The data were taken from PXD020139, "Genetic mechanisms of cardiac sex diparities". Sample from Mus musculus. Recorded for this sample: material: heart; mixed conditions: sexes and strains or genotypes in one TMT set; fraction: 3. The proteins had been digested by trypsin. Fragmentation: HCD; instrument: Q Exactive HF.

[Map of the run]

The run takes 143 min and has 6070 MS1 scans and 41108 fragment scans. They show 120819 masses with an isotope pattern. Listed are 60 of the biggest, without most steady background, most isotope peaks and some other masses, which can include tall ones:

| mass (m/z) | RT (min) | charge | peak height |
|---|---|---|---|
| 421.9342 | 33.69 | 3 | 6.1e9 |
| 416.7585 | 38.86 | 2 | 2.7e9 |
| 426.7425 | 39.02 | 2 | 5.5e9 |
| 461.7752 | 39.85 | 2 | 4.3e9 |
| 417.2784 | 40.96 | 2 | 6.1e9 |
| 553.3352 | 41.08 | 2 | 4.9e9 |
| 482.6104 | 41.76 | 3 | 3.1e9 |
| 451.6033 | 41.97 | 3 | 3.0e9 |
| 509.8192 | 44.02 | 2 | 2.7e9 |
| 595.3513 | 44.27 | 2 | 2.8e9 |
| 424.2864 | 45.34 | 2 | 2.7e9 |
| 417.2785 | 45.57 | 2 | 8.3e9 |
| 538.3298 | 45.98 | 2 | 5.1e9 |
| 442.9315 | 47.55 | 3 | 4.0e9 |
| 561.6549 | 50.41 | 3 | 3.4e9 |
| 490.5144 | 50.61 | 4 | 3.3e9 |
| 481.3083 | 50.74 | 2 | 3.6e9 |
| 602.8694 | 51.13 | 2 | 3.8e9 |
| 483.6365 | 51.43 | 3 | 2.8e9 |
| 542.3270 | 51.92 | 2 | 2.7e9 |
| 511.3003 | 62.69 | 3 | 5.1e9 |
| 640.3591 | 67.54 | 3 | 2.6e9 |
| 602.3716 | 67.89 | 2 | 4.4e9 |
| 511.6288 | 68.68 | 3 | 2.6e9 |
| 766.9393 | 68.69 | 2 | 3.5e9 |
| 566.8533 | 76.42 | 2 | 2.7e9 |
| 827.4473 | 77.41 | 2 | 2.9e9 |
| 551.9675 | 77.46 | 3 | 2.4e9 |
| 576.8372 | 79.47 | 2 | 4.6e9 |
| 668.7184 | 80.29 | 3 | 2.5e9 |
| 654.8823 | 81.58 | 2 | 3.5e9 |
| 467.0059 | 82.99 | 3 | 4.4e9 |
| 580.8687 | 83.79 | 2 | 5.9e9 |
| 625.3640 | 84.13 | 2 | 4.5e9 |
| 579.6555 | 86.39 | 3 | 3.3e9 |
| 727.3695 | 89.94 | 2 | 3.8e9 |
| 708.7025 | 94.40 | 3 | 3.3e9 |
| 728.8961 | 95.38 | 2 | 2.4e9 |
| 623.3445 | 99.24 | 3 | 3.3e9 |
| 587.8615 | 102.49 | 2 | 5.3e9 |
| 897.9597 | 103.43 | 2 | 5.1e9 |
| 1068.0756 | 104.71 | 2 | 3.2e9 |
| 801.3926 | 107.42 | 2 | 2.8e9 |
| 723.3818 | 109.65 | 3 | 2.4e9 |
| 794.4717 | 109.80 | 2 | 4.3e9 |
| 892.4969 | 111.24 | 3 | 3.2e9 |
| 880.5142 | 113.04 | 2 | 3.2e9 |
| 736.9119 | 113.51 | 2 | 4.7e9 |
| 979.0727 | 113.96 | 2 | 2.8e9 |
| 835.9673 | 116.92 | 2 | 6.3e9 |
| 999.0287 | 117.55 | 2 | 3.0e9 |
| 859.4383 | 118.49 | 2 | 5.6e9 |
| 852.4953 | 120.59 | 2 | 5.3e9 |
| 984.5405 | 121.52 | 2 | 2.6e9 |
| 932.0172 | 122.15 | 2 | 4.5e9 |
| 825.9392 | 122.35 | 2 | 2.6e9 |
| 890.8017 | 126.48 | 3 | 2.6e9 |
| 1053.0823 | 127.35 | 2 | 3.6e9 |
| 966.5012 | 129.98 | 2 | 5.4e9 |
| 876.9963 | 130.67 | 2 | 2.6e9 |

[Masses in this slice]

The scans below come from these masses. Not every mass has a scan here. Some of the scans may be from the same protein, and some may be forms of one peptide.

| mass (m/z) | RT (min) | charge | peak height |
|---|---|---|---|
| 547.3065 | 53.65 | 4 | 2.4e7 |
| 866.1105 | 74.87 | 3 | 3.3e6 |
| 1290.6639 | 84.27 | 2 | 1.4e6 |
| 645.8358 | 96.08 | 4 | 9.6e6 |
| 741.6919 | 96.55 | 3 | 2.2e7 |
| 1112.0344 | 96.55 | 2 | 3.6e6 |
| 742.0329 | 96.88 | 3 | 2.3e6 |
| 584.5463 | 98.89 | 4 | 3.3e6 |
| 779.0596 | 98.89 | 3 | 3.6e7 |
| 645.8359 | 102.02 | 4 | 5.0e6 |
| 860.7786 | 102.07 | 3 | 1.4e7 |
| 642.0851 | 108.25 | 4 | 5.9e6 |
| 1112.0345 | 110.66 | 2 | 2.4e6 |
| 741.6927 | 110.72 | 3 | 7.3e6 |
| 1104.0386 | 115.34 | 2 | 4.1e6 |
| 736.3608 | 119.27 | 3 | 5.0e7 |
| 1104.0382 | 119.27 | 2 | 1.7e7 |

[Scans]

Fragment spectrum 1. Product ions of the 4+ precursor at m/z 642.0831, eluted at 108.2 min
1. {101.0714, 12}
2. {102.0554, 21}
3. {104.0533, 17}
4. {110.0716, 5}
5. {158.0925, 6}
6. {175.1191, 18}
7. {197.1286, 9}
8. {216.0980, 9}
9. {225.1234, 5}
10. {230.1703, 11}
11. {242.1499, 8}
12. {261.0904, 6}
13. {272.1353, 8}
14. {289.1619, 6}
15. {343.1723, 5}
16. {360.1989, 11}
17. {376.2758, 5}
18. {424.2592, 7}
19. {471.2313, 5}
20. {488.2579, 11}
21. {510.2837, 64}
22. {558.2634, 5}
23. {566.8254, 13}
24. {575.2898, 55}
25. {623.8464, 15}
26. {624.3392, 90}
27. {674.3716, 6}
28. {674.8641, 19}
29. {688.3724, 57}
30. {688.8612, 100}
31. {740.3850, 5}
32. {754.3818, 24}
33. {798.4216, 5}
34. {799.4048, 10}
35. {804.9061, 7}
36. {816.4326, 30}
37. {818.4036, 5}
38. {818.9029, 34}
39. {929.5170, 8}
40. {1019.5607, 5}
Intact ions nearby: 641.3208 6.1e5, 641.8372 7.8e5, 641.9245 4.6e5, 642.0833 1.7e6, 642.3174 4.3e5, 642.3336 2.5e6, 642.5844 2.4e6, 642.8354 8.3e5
Best match: [+229.1629]-K[+229.1629]MEGDLN[+0.9840]EMEIQLSQANR
Match probability: 95%
From: Myosin-6 (Myh6, Q02566)
Fragment ions:
1. {101.0714, 12} immonium Q
2. {102.0554, 21} immonium E
3. {104.0533, 17} immonium M
4. {110.0716, 5} ?
5. {158.0925, 6} y1-NH3
6. {175.1191, 18} y1
7. {197.1286, 9} ?
8. {216.0980, 9} internal SQ
9. {225.1234, 5} ?
10. {230.1703, 11} tag ion
11. {242.1499, 8} internal IQ
12. {261.0904, 6} internal ME
13. {272.1353, 8} y2-NH3
14. {289.1619, 6} y2
15. {343.1723, 5} y3-NH3
16. {360.1989, 11} y3
17. {376.2758, 5} ?
18. {424.2592, 7} b3 2+
19. {471.2313, 5} y4-NH3
20. {488.2579, 11} y4
21. {510.2837, 64} b5 2+
22. {558.2634, 5} y5-NH3
23. {566.8254, 13} b6 2+
24. {575.2898, 55} y5
25. {623.8464, 15} ?
26. {624.3392, 90} b7 2+
27. {674.3716, 6} ?
28. {674.8641, 19} ?
29. {688.3724, 57} y6
30. {688.8612, 100} b8 2+
31. {740.3850, 5} ?
32. {754.3818, 24} b9 2+
33. {798.4216, 5} y7-H2O
34. {799.4048, 10} y7-NH3
35. {804.9061, 7} ?
36. {816.4326, 30} y7
37. {818.4036, 5} ?
38. {818.9029, 34} b10 2+
39. {929.5170, 8} y8
40. {1019.5607, 5} b5

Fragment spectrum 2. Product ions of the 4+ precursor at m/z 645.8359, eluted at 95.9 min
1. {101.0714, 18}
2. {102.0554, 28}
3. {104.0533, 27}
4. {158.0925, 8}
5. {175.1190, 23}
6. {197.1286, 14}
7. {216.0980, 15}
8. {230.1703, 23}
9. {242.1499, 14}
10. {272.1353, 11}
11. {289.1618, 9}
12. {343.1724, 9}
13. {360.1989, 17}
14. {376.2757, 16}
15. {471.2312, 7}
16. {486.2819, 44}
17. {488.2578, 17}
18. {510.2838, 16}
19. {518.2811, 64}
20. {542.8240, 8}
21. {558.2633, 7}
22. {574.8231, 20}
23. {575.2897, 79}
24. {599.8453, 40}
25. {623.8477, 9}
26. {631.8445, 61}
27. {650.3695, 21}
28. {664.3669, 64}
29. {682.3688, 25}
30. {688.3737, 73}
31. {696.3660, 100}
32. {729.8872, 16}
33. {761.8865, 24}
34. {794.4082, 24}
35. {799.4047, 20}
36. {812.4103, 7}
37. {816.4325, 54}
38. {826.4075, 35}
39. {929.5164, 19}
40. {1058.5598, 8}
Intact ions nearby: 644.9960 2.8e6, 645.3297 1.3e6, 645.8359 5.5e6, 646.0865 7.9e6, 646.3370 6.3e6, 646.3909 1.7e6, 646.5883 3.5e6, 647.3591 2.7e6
Compared with scan 1, this peptide measures about 15.01 Da heavier. Recurring here: scan 1's y1, y2, y3, y4, y5, y6, y7 and y8. Moved by the same mass, divided by the ion's charge: scan 1's b7 2+ to 631.8445, b8 2+ to 696.3660, b9 2+ to 761.8865, b10 2+ to 826.4075.
Best match: [+229.1629]-K[+229.1629]M[+15.9949]EGDLNEMEIQLSQANR
Match probability: 99%
From: Myosin-6 (Myh6, Q02566)
Fragment ions:
1. {101.0714, 18} immonium Q
2. {102.0554, 28} immonium E
3. {104.0533, 27} immonium M
4. {158.0925, 8} y1-NH3
5. {175.1190, 23} y1
6. {197.1286, 14} ?
7. {216.0980, 15} internal SQ
8. {230.1703, 23} tag ion
9. {242.1499, 14} internal IQ
10. {272.1353, 11} y2-NH3
11. {289.1618, 9} y2
12. {343.1724, 9} y3-NH3
13. {360.1989, 17} y3
14. {376.2757, 16} ?
15. {471.2312, 7} y4-NH3
16. {486.2819, 44} ?
17. {488.2578, 17} y4
18. {510.2838, 16} ?
19. {518.2811, 64} b5 2+
20. {542.8240, 8} ?
21. {558.2633, 7} y5-NH3
22. {574.8231, 20} b6 2+
23. {575.2897, 79} y5
24. {599.8453, 40} ?
25. {623.8477, 9} ?
26. {631.8445, 61} b7 2+
27. {650.3695, 21} ?
28. {664.3669, 64} ?
29. {682.3688, 25} ?
30. {688.3737, 73} y6
31. {696.3660, 100} b8 2+
32. {729.8872, 16} ?
33. {761.8865, 24} b9 2+
34. {794.4082, 24} ?
35. {799.4047, 20} y7-NH3
36. {812.4103, 7} ?
37. {816.4325, 54} y7
38. {826.4075, 35} b10 2+
39. {929.5164, 19} y8
40. {1058.5598, 8} y9

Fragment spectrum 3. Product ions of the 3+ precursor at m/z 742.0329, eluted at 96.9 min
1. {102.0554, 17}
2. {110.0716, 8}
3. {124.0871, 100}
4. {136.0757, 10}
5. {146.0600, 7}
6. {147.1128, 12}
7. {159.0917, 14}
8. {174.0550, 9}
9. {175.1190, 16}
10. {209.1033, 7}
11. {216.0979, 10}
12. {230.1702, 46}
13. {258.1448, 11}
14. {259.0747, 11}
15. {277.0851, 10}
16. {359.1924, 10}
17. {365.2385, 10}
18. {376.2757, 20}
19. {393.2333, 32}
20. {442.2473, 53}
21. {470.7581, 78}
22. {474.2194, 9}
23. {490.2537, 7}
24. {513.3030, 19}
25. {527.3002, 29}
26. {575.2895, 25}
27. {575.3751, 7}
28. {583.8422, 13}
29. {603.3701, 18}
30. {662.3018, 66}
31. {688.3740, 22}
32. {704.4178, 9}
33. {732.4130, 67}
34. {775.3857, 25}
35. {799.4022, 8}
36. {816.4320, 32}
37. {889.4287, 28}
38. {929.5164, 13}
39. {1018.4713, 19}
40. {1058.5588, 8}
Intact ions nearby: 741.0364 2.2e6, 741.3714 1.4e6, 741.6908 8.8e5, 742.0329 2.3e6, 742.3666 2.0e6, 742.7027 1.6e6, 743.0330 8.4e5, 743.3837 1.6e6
Best match: [+229.1629]-MEGDLNEM[+15.9949]EIQLSQANR as its M+1 isotope
Match probability: 90%
From: Myosin-6 (Myh6, Q02566)
Fragment ions:
1. {102.0554, 17} immonium E
2. {110.0716, 8} ?
3. {124.0871, 100} ?
4. {136.0757, 10} ?
5. {146.0600, 7} ?
6. {147.1128, 12} ?
7. {159.0917, 14} ?
8. {174.0550, 9} ?
9. {175.1190, 16} y1
10. {209.1033, 7} ?
11. {216.0979, 10} ?
12. {230.1702, 46} tag ion
13. {258.1448, 11} ?
14. {259.0747, 11} ?
15. {277.0851, 10} ?
16. {359.1924, 10} ?
17. {365.2385, 10} ?
18. {376.2757, 20} ?
19. {393.2333, 32} ?
20. {442.2473, 53} ?
21. {470.7581, 78} ?
22. {474.2194, 9} ?
23. {490.2537, 7} b2
24. {513.3030, 19} ?
25. {527.3002, 29} ?
26. {575.2895, 25} y5
27. {575.3751, 7} ?
28. {583.8422, 13} ?
29. {603.3701, 18} ?
30. {662.3018, 66} b4
31. {688.3740, 22} y6
32. {704.4178, 9} ?
33. {732.4130, 67} ?
34. {775.3857, 25} b5
35. {799.4022, 8} y7-NH3
36. {816.4320, 32} y7
37. {889.4287, 28} b6
38. {929.5164, 13} y8
39. {1018.4713, 19} b7
40. {1058.5588, 8} y9

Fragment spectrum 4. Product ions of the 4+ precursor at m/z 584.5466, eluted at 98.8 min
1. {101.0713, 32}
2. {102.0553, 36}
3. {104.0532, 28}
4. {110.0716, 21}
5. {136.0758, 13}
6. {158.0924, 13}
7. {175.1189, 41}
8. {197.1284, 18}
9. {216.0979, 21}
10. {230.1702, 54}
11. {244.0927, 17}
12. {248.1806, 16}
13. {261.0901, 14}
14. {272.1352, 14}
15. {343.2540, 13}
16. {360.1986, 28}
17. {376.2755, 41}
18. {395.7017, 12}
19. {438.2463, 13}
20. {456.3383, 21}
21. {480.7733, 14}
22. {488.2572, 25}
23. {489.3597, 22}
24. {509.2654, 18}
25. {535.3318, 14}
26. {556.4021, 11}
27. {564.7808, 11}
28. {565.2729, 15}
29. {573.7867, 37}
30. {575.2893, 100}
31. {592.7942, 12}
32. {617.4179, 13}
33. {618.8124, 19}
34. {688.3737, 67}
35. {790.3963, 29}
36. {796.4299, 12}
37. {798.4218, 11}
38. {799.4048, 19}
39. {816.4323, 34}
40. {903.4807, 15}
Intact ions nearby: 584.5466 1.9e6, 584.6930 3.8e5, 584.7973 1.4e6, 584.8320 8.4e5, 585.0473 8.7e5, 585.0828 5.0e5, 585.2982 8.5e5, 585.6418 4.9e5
Compared with scan 1, this peptide measures about 230.15 Da lighter. Recurring here: scan 1's y1, y3, y4, y5, y6 and y7. Moved by the same mass, divided by the ion's charge: scan 1's b7 2+ to 509.2654, b8 2+ to 573.7867.
Best match: [+229.1629]-KMEGDLNEMEIQLSQANR
Match probability: 85%
Next best: K[+229.1629]MEGDLNEMEIQLSQANR 10%
These differ only in where the modification sits.
From: Myosin-6 (Myh6, Q02566)
Fragment ions under the best match:
1. {101.0713, 32} immonium Q
2. {102.0553, 36} immonium E
3. {104.0532, 28} immonium M
4. {110.0716, 21} ?
5. {136.0758, 13} ?
6. {158.0924, 13} y1-NH3
7. {175.1189, 41} y1
8. {197.1284, 18} ?
9. {216.0979, 21} internal SQ
10. {230.1702, 54} tag ion
11. {244.0927, 17} internal NE
12. {248.1806, 16} ?
13. {261.0901, 14} internal ME
14. {272.1352, 14} y2-NH3
15. {343.2540, 13} ?
16. {360.1986, 28} y3
17. {376.2755, 41} ?
18. {395.7017, 12} b5 2+
19. {438.2463, 13} ?
20. {456.3383, 21} ?
21. {480.7733, 14} ?
22. {488.2572, 25} y4
23. {489.3597, 22} ?
24. {509.2654, 18} b7 2+
25. {535.3318, 14} ?
26. {556.4021, 11} ?
27. {564.7808, 11} b8-H2O 2+
28. {565.2729, 15} b8-NH3 2+
29. {573.7867, 37} b8 2+
30. {575.2893, 100} y5
31. {592.7942, 12} ?
32. {617.4179, 13} ?
33. {618.8124, 19} ?
34. {688.3737, 67} y6
35. {790.3963, 29} b5
36. {796.4299, 12} ?
37. {798.4218, 11} y7-H2O
38. {799.4048, 19} y7-NH3
39. {816.4323, 34} y7
40. {903.4807, 15} b6

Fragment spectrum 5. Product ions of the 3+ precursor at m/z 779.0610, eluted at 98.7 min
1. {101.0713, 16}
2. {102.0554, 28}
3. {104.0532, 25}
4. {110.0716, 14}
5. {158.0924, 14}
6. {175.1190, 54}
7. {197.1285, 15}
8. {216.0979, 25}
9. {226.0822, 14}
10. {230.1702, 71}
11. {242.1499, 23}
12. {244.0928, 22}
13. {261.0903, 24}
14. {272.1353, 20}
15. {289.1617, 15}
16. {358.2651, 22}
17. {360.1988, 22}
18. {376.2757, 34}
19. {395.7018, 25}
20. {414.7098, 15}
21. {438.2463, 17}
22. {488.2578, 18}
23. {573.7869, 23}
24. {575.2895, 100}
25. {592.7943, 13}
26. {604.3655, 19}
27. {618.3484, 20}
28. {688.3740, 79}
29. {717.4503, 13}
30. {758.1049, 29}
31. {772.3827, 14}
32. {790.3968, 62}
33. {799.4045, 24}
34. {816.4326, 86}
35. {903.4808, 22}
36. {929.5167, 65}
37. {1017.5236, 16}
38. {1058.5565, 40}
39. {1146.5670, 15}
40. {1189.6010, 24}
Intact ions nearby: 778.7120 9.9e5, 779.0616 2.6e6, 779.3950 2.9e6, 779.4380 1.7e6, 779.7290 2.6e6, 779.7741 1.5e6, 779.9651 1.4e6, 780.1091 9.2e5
The same neutral mass as scan 4, at another charge and at about the same time. Recurring here: scan 4's b6, b8 2+, y1, y3, y4, y5, y6 and y7.
Best match: [+229.1629]-KMEGDLNEMEIQLSQANR
Match probability: 70%
Next best: K[+229.1629]MEGDLNEMEIQLSQANR 30%
These differ only in where the modification sits.
From: Myosin-6 (Myh6, Q02566)
Fragment ions under the best match:
1. {101.0713, 16} immonium Q
2. {102.0554, 28} immonium E
3. {104.0532, 25} immonium M
4. {110.0716, 14} ?
5. {158.0924, 14} y1-NH3
6. {175.1190, 54} y1
7. {197.1285, 15} ?
8. {216.0979, 25} internal SQ
9. {226.0822, 14} internal NE-H2O
10. {230.1702, 71} tag ion
11. {242.1499, 23} internal IQ
12. {244.0928, 22} internal NE
13. {261.0903, 24} internal ME
14. {272.1353, 20} y2-NH3
15. {289.1617, 15} y2
16. {358.2651, 22} b1
17. {360.1988, 22} y3
18. {376.2757, 34} ?
19. {395.7018, 25} b5 2+
20. {414.7098, 15} ?
21. {438.2463, 17} ?
22. {488.2578, 18} y4
23. {573.7869, 23} b8 2+
24. {575.2895, 100} y5
25. {592.7943, 13} ?
26. {604.3655, 19} ?
27. {618.3484, 20} b3
28. {688.3740, 79} y6
29. {717.4503, 13} ?
30. {758.1049, 29} ?
31. {772.3827, 14} b5-H2O
32. {790.3968, 62} b5
33. {799.4045, 24} y7-NH3
34. {816.4326, 86} y7
35. {903.4808, 22} b6
36. {929.5167, 65} y8
37. {1017.5236, 16} b7
38. {1058.5565, 40} y9
39. {1146.5670, 15} b8
40. {1189.6010, 24} y10

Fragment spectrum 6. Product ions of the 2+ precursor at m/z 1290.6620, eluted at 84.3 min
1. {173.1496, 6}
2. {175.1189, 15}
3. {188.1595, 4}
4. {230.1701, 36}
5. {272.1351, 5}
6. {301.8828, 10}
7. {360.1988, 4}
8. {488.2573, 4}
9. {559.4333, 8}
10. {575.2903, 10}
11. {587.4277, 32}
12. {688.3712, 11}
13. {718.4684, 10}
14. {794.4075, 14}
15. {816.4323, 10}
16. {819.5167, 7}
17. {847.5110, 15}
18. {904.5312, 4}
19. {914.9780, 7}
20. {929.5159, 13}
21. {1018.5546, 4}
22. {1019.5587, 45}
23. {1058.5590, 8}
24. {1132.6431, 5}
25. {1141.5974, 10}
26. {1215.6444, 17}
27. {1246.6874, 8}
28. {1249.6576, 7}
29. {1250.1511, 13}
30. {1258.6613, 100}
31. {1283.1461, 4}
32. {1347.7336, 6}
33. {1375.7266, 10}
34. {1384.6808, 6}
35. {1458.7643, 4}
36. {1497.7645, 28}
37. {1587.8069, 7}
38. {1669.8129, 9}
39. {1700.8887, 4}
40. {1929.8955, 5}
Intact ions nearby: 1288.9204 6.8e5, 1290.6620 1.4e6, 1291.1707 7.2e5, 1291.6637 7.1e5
The same neutral mass as scan 2, at another charge, but 12 min earlier. A modification may sit on another residue here, which would move the fragments between the two sites. The peaks in common include that scan's y1, y3, y4, y5, y6, y7, y8 and y9.
Best match: [+229.1629]-K[+229.1629]MEGDLNEM[+15.9949]EIQLSQANR
Match probability: 99%
From: Myosin-6 (Myh6, Q02566)
Fragment ions:
1. {173.1496, 6} ?
2. {175.1189, 15} y1
3. {188.1595, 4} ?
4. {230.1701, 36} tag ion
5. {272.1351, 5} y2-NH3
6. {301.8828, 10} ?
7. {360.1988, 4} y3
8. {488.2573, 4} y4
9. {559.4333, 8} a1
10. {575.2903, 10} y5
11. {587.4277, 32} b1
12. {688.3712, 11} y6
13. {718.4684, 10} b2
14. {794.4075, 14} ?
15. {816.4323, 10} y7
16. {819.5167, 7} a3
17. {847.5110, 15} b3
18. {904.5312, 4} b4
19. {914.9780, 7} ?
20. {929.5159, 13} y8
21. {1018.5546, 4} ?
22. {1019.5587, 45} b5
23. {1058.5590, 8} y9
24. {1132.6431, 5} b6
25. {1141.5974, 10} y10-CH4SO
26. {1215.6444, 17} ?
27. {1246.6874, 8} b7
28. {1249.6576, 7} ?
29. {1250.1511, 13} ?
30. {1258.6613, 100} parent-CH4SO 2+
31. {1283.1461, 4} ?
32. {1347.7336, 6} a8
33. {1375.7266, 10} b8
34. {1384.6808, 6} y12-CH4SO
35. {1458.7643, 4} b9-CH4SO
36. {1497.7645, 28} y13-CH4SO
37. {1587.8069, 7} b10-CH4SO
38. {1669.8129, 9} y15-CH4SO
39. {1700.8887, 4} b11-CH4SO
40. {1929.8955, 5} y17-CH4SO

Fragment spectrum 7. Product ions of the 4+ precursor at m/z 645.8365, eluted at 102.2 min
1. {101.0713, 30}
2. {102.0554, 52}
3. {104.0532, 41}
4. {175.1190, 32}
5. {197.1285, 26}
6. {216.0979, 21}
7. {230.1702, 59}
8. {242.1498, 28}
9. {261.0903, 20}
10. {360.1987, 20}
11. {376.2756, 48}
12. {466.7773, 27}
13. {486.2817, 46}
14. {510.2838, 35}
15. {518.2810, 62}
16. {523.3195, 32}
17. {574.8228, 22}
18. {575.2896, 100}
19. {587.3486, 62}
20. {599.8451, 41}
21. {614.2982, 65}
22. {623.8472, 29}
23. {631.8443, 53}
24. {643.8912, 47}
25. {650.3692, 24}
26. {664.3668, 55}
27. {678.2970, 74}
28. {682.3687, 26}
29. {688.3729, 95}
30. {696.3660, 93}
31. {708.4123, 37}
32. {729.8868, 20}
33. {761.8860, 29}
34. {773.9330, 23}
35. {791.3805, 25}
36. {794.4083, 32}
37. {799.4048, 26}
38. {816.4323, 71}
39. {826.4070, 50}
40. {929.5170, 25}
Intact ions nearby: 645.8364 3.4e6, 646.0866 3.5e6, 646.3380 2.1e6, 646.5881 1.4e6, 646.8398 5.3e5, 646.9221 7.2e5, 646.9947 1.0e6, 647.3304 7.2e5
The same precursor as scan 2, but 6 min later. Shared peaks include that scan's b9 2+, b10 2+, y1, y3, y5, y6, y7 and y8.
Best match: [+229.1629]-K[+229.1629]M[+15.9949]EGDLNEMEIQLSQANR
Match probability: 99%
From: Myosin-6 (Myh6, Q02566)
Fragment ions:
1. {101.0713, 30} immonium Q
2. {102.0554, 52} immonium E
3. {104.0532, 41} immonium M
4. {175.1190, 32} y1
5. {197.1285, 26} ?
6. {216.0979, 21} internal SQ
7. {230.1702, 59} tag ion
8. {242.1498, 28} internal IQ
9. {261.0903, 20} internal EM
10. {360.1987, 20} y3
11. {376.2756, 48} ?
12. {466.7773, 27} ?
13. {486.2817, 46} ?
14. {510.2838, 35} ?
15. {518.2810, 62} b5 2+
16. {523.3195, 32} ?
17. {574.8228, 22} b6 2+
18. {575.2896, 100} y5
19. {587.3486, 62} ?
20. {599.8451, 41} ?
21. {614.2982, 65} ?
22. {623.8472, 29} ?
23. {631.8443, 53} b7 2+
24. {643.8912, 47} ?
25. {650.3692, 24} ?
26. {664.3668, 55} ?
27. {678.2970, 74} ?
28. {682.3687, 26} ?
29. {688.3729, 95} y6
30. {696.3660, 93} b8 2+
31. {708.4123, 37} ?
32. {729.8868, 20} ?
33. {761.8860, 29} b9 2+
34. {773.9330, 23} ?
35. {791.3805, 25} ?
36. {794.4083, 32} ?
37. {799.4048, 26} y7-NH3
38. {816.4323, 71} y7
39. {826.4070, 50} b10 2+
40. {929.5170, 25} y8

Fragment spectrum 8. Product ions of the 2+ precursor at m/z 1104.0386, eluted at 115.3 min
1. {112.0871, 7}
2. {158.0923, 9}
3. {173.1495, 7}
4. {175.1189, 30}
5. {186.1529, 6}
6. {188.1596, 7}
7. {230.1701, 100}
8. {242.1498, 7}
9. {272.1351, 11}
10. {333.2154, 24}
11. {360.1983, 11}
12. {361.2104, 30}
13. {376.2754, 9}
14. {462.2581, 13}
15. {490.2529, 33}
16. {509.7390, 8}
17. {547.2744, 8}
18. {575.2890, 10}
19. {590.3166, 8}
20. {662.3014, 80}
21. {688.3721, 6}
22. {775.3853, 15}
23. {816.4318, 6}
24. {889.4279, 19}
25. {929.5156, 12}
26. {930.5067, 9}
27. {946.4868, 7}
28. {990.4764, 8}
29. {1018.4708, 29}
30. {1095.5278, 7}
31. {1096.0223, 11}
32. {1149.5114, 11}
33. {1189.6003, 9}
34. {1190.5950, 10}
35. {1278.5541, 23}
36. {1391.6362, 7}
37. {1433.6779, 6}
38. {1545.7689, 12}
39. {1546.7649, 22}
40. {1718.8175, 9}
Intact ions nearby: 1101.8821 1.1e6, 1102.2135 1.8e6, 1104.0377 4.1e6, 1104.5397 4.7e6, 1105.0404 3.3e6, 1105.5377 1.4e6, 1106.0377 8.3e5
Relative to scan 4, the neutral mass is about 128.09 Da lighter. The peaks in common include scan 4's y1, y3, y5, y6 and y7. Moved by the same mass: that scan's b5 to 662.3014 (b4 here), b6 to 775.3853 (b5 here).
Best match: [+229.1629]-MEGDLNEMEIQLSQANR
Match probability: 99%
From: Myosin-6 (Myh6, Q02566)
Fragment ions:
1. {112.0871, 7} immonium R-NH3
2. {158.0923, 9} y1-NH3
3. {173.1495, 7} ?
4. {175.1189, 30} y1
5. {186.1529, 6} ?
6. {188.1596, 7} ?
7. {230.1701, 100} tag ion
8. {242.1498, 7} internal IQ
9. {272.1351, 11} y2-NH3
10. {333.2154, 24} a1
11. {360.1983, 11} y3
12. {361.2104, 30} b1
13. {376.2754, 9} ?
14. {462.2581, 13} a2
15. {490.2529, 33} b2
16. {509.7390, 8} ?
17. {547.2744, 8} b3
18. {575.2890, 10} y5
19. {590.3166, 8} ?
20. {662.3014, 80} b4
21. {688.3721, 6} y6
22. {775.3853, 15} b5
23. {816.4318, 6} y7
24. {889.4279, 19} b6
25. {929.5156, 12} y8
26. {930.5067, 9} ?
27. {946.4868, 7} ?
28. {990.4764, 8} a7
29. {1018.4708, 29} b7
30. {1095.5278, 7} parent-NH3 2+
31. {1096.0223, 11} parent-NH3 2+ iso1
32. {1149.5114, 11} b8
33. {1189.6003, 9} y10
34. {1190.5950, 10} y10 iso1
35. {1278.5541, 23} b9
36. {1391.6362, 7} b10
37. {1433.6779, 6} ?
38. {1545.7689, 12} y13
39. {1546.7649, 22} y13 iso1
40. {1718.8175, 9} ?

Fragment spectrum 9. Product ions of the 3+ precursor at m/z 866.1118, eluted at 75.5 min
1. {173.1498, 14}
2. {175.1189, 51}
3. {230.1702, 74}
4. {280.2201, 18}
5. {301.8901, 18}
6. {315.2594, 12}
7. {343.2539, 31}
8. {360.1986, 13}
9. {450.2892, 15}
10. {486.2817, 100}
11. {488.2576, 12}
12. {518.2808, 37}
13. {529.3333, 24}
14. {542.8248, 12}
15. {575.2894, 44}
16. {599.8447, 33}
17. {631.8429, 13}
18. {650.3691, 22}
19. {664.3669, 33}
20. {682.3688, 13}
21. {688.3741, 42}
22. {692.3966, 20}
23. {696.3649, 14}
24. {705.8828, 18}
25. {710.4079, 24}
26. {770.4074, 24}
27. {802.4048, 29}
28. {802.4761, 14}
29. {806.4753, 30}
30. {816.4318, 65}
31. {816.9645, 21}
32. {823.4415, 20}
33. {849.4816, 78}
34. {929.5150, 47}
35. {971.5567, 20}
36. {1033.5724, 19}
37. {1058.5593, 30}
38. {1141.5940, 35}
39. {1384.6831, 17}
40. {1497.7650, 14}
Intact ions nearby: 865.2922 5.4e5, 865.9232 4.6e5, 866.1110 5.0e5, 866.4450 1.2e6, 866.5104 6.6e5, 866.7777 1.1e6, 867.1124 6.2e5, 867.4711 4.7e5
Against scan 7, this peptide measures about 16.00 Da heavier. Shared peaks include scan 7's b7 2+, b8 2+, y1, y3, y5, y6, y7 and y8.
Best match: [+229.1629]-K[+229.1629]M[+15.9949]EGDLNEM[+15.9949]EIQLSQANR
Match probability: 99%
From: Myosin-6 (Myh6, Q02566)
Fragment ions:
1. {173.1498, 14} ?
2. {175.1189, 51} y1
3. {230.1702, 74} tag ion
4. {280.2201, 18} ?
5. {301.8901, 18} ?
6. {315.2594, 12} ?
7. {343.2539, 31} ?
8. {360.1986, 13} y3
9. {450.2892, 15} ?
10. {486.2817, 100} ?
11. {488.2576, 12} y4
12. {518.2808, 37} b5 2+
13. {529.3333, 24} ?
14. {542.8248, 12} ?
15. {575.2894, 44} y5
16. {599.8447, 33} ?
17. {631.8429, 13} b7 2+
18. {650.3691, 22} ?
19. {664.3669, 33} ?
20. {682.3688, 13} ?
21. {688.3741, 42} y6
22. {692.3966, 20} ?
23. {696.3649, 14} b8 2+
24. {705.8828, 18} ?
25. {710.4079, 24} ?
26. {770.4074, 24} ?
27. {802.4048, 29} ?
28. {802.4761, 14} ?
29. {806.4753, 30} ?
30. {816.4318, 65} y7
31. {816.9645, 21} ?
32. {823.4415, 20} ?
33. {849.4816, 78} ?
34. {929.5150, 47} y8
35. {971.5567, 20} b5-CH4SO
36. {1033.5724, 19} ?
37. {1058.5593, 30} y9
38. {1141.5940, 35} y10-CH4SO
39. {1384.6831, 17} y12-CH4SO
40. {1497.7650, 14} y13-CH4SO

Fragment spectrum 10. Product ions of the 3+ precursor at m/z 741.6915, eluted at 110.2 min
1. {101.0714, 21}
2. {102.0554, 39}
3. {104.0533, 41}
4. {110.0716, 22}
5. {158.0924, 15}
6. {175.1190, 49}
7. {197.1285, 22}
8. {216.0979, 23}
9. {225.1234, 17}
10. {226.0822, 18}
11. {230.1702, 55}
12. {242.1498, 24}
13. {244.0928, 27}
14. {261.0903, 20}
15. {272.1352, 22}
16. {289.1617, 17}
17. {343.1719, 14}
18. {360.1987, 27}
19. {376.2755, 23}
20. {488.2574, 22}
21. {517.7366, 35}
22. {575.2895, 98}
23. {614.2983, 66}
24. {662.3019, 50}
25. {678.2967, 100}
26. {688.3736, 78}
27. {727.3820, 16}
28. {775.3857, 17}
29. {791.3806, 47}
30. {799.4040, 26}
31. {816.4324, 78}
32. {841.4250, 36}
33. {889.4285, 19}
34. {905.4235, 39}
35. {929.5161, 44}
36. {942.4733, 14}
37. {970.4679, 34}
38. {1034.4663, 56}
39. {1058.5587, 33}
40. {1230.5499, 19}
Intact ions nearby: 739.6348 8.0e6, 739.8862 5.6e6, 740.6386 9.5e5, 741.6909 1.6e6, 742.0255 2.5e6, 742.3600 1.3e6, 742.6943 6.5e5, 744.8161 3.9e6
Compared with scan 8, this peptide measures about 15.99 Da heavier. Recurring here: that scan's y1, y3, y5, y6, y7 and y8. Shifted by that mass: that scan's b4 to 678.2967, b5 to 791.3806, b6 to 905.4235, b7 to 1034.4663.
Best match: [+229.1629]-M[+15.9949]EGDLNEMEIQLSQANR
Match probability: 99%
From: Myosin-6 (Myh6, Q02566)
Fragment ions:
1. {101.0714, 21} immonium Q
2. {102.0554, 39} immonium E
3. {104.0533, 41} immonium M
4. {110.0716, 22} ?
5. {158.0924, 15} y1-NH3
6. {175.1190, 49} y1
7. {197.1285, 22} ?
8. {216.0979, 23} internal SQ
9. {225.1234, 17} ?
10. {226.0822, 18} internal NE-H2O
11. {230.1702, 55} tag ion
12. {242.1498, 24} internal IQ
13. {244.0928, 27} internal NE
14. {261.0903, 20} internal EM
15. {272.1352, 22} y2-NH3
16. {289.1617, 17} y2
17. {343.1719, 14} y3-NH3
18. {360.1987, 27} y3
19. {376.2755, 23} ?
20. {488.2574, 22} y4
21. {517.7366, 35} ?
22. {575.2895, 98} y5
23. {614.2983, 66} b4-CH4SO
24. {662.3019, 50} ?
25. {678.2967, 100} b4
26. {688.3736, 78} y6
27. {727.3820, 16} b5-CH4SO
28. {775.3857, 17} ?
29. {791.3806, 47} b5
30. {799.4040, 26} y7-NH3
31. {816.4324, 78} y7
32. {841.4250, 36} b6-CH4SO
33. {889.4285, 19} ?
34. {905.4235, 39} b6
35. {929.5161, 44} y8
36. {942.4733, 14} ?
37. {970.4679, 34} b7-CH4SO
38. {1034.4663, 56} b7
39. {1058.5587, 33} y9
40. {1230.5499, 19} b9-CH4SO

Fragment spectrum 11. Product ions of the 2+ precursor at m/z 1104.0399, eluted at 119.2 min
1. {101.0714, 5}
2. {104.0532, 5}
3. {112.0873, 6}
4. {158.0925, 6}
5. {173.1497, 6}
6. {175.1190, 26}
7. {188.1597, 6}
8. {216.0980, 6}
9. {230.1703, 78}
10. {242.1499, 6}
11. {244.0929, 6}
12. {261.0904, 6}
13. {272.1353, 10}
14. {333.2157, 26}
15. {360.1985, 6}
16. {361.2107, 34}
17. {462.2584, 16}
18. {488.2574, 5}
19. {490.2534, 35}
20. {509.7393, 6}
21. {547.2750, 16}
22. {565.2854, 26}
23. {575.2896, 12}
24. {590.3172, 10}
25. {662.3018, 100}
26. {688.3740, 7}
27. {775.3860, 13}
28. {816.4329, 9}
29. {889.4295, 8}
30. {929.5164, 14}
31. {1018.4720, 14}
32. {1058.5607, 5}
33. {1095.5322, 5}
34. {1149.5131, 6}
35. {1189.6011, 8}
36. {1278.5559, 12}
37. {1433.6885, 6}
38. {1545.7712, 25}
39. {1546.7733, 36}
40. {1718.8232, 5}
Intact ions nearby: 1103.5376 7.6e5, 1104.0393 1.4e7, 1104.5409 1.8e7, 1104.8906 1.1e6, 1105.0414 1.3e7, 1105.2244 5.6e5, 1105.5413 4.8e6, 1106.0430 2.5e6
Same precursor as scan 8, but 4 min later. The peaks in common include that scan's y1, y3, y5, y6, y7, y8, y10 and y13.
Best match: [+229.1629]-MEGDLNEMEIQLSQANR
Match probability: 99%
From: Myosin-6 (Myh6, Q02566)
Fragment ions:
1. {101.0714, 5} immonium Q
2. {104.0532, 5} immonium M
3. {112.0873, 6} immonium R-NH3
4. {158.0925, 6} y1-NH3
5. {173.1497, 6} ?
6. {175.1190, 26} y1
7. {188.1597, 6} ?
8. {216.0980, 6} internal SQ
9. {230.1703, 78} tag ion
10. {242.1499, 6} internal IQ
11. {244.0929, 6} internal NE
12. {261.0904, 6} internal EM
13. {272.1353, 10} y2-NH3
14. {333.2157, 26} a1
15. {360.1985, 6} y3
16. {361.2107, 34} b1
17. {462.2584, 16} a2
18. {488.2574, 5} y4
19. {490.2534, 35} b2
20. {509.7393, 6} ?
21. {547.2750, 16} b3
22. {565.2854, 26} ?
23. {575.2896, 12} y5
24. {590.3172, 10} ?
25. {662.3018, 100} b4
26. {688.3740, 7} y6
27. {775.3860, 13} b5
28. {816.4329, 9} y7
29. {889.4295, 8} b6
30. {929.5164, 14} y8
31. {1018.4720, 14} b7
32. {1058.5607, 5} y9
33. {1095.5322, 5} parent-NH3 2+
34. {1149.5131, 6} b8
35. {1189.6011, 8} y10
36. {1278.5559, 12} b9
37. {1433.6885, 6} ?
38. {1545.7712, 25} y13
39. {1546.7733, 36} y13 iso1
40. {1718.8232, 5} ?

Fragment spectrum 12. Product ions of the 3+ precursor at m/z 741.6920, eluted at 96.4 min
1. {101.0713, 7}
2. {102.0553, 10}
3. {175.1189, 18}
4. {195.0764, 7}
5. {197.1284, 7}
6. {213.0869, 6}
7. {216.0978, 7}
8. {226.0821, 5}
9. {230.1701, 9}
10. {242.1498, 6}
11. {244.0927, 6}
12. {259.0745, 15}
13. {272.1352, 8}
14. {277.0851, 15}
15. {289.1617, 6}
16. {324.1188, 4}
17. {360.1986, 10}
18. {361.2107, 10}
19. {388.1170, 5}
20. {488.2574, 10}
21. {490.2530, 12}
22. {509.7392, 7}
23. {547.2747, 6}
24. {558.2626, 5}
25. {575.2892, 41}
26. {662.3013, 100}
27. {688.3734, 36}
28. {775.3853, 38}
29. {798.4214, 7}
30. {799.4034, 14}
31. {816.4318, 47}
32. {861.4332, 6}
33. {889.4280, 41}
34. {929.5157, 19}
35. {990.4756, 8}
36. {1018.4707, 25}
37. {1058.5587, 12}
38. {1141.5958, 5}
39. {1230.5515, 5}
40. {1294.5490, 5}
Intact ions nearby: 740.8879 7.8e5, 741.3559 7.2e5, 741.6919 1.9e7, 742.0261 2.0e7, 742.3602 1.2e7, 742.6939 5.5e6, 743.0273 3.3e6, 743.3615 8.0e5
Same precursor as scan 10, but 14 min earlier. A modification may sit on another residue here, which would move the fragments between the two sites. Shared peaks include scan 10's y2, y3, y4, y5, y6, y7, y8 and y9.
Best match: [+229.1629]-MEGDLNEM[+15.9949]EIQLSQANR
Match probability: 99%
From: Myosin-6 (Myh6, Q02566)
Fragment ions:
1. {101.0713, 7} immonium Q
2. {102.0553, 10} immonium E
3. {175.1189, 18} y1
4. {195.0764, 7} ?
5. {197.1284, 7} ?
6. {213.0869, 6} ?
7. {216.0978, 7} internal SQ
8. {226.0821, 5} internal NE-H2O
9. {230.1701, 9} tag ion
10. {242.1498, 6} internal IQ
11. {244.0927, 6} internal NE
12. {259.0745, 15} internal EM[+15.9949]-H2O
13. {272.1352, 8} y2-NH3
14. {277.0851, 15} internal EM[+15.9949]
15. {289.1617, 6} y2
16. {324.1188, 4} ?
17. {360.1986, 10} y3
18. {361.2107, 10} b1
19. {388.1170, 5} ?
20. {488.2574, 10} y4
21. {490.2530, 12} b2
22. {509.7392, 7} ?
23. {547.2747, 6} b3
24. {558.2626, 5} y5-NH3
25. {575.2892, 41} y5
26. {662.3013, 100} b4
27. {688.3734, 36} y6
28. {775.3853, 38} b5
29. {798.4214, 7} y7-H2O
30. {799.4034, 14} y7-NH3
31. {816.4318, 47} y7
32. {861.4332, 6} a6
33. {889.4280, 41} b6
34. {929.5157, 19} y8
35. {990.4756, 8} a7
36. {1018.4707, 25} b7
37. {1058.5587, 12} y9
38. {1141.5958, 5} y10-CH4SO
39. {1230.5515, 5} b9-CH4SO
40. {1294.5490, 5} b9

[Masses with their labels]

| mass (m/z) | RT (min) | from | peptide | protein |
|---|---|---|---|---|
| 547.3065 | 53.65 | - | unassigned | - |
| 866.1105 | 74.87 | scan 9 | [+229.1629]-K[+229.1629]M[+15.9949]EGDLNEM[+15.9949]EIQLSQANR | Myh6 |
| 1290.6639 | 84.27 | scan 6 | [+229.1629]-K[+229.1629]MEGDLNEM[+15.9949]EIQLSQANR | Myh6 |
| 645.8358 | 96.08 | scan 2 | [+229.1629]-K[+229.1629]M[+15.9949]EGDLNEMEIQLSQANR | Myh6 |
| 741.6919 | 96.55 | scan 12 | [+229.1629]-MEGDLNEM[+15.9949]EIQLSQANR | Myh6 |
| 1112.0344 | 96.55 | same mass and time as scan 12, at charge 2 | [+229.1629]-MEGDLNEM[+15.9949]EIQLSQANR | Myh6 |
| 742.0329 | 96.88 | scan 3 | [+229.1629]-MEGDLNEM[+15.9949]EIQLSQANR as its M+1 isotope | Myh6 |
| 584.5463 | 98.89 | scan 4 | [+229.1629]-KMEGDLNEMEIQLSQANR (site uncertain) | Myh6 |
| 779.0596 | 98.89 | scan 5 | [+229.1629]-KMEGDLNEMEIQLSQANR (site uncertain) | Myh6 |
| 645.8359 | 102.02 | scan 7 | [+229.1629]-K[+229.1629]M[+15.9949]EGDLNEMEIQLSQANR | Myh6 |
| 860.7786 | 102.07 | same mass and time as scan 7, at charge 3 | [+229.1629]-K[+229.1629]M[+15.9949]EGDLNEMEIQLSQANR | Myh6 |
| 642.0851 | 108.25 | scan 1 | [+229.1629]-K[+229.1629]MEGDLN[+0.9840]EMEIQLSQANR | Myh6 |
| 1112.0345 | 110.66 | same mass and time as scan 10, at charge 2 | [+229.1629]-M[+15.9949]EGDLNEMEIQLSQANR | Myh6 |
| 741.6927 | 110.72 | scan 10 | [+229.1629]-M[+15.9949]EGDLNEMEIQLSQANR | Myh6 |
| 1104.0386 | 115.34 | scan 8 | [+229.1629]-MEGDLNEMEIQLSQANR | Myh6 |
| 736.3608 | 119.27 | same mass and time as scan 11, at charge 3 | [+229.1629]-MEGDLNEMEIQLSQANR | Myh6 |
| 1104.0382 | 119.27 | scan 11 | [+229.1629]-MEGDLNEMEIQLSQANR | Myh6 |

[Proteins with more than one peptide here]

- Scans 1, 2, 3, 4, 5, 6, 7, 8, 9, 10, 11 and 12: 2 peptides of Myosin-6 (Myh6, Q02566). These scans cover residues 1619-1636 of its 1938 residues.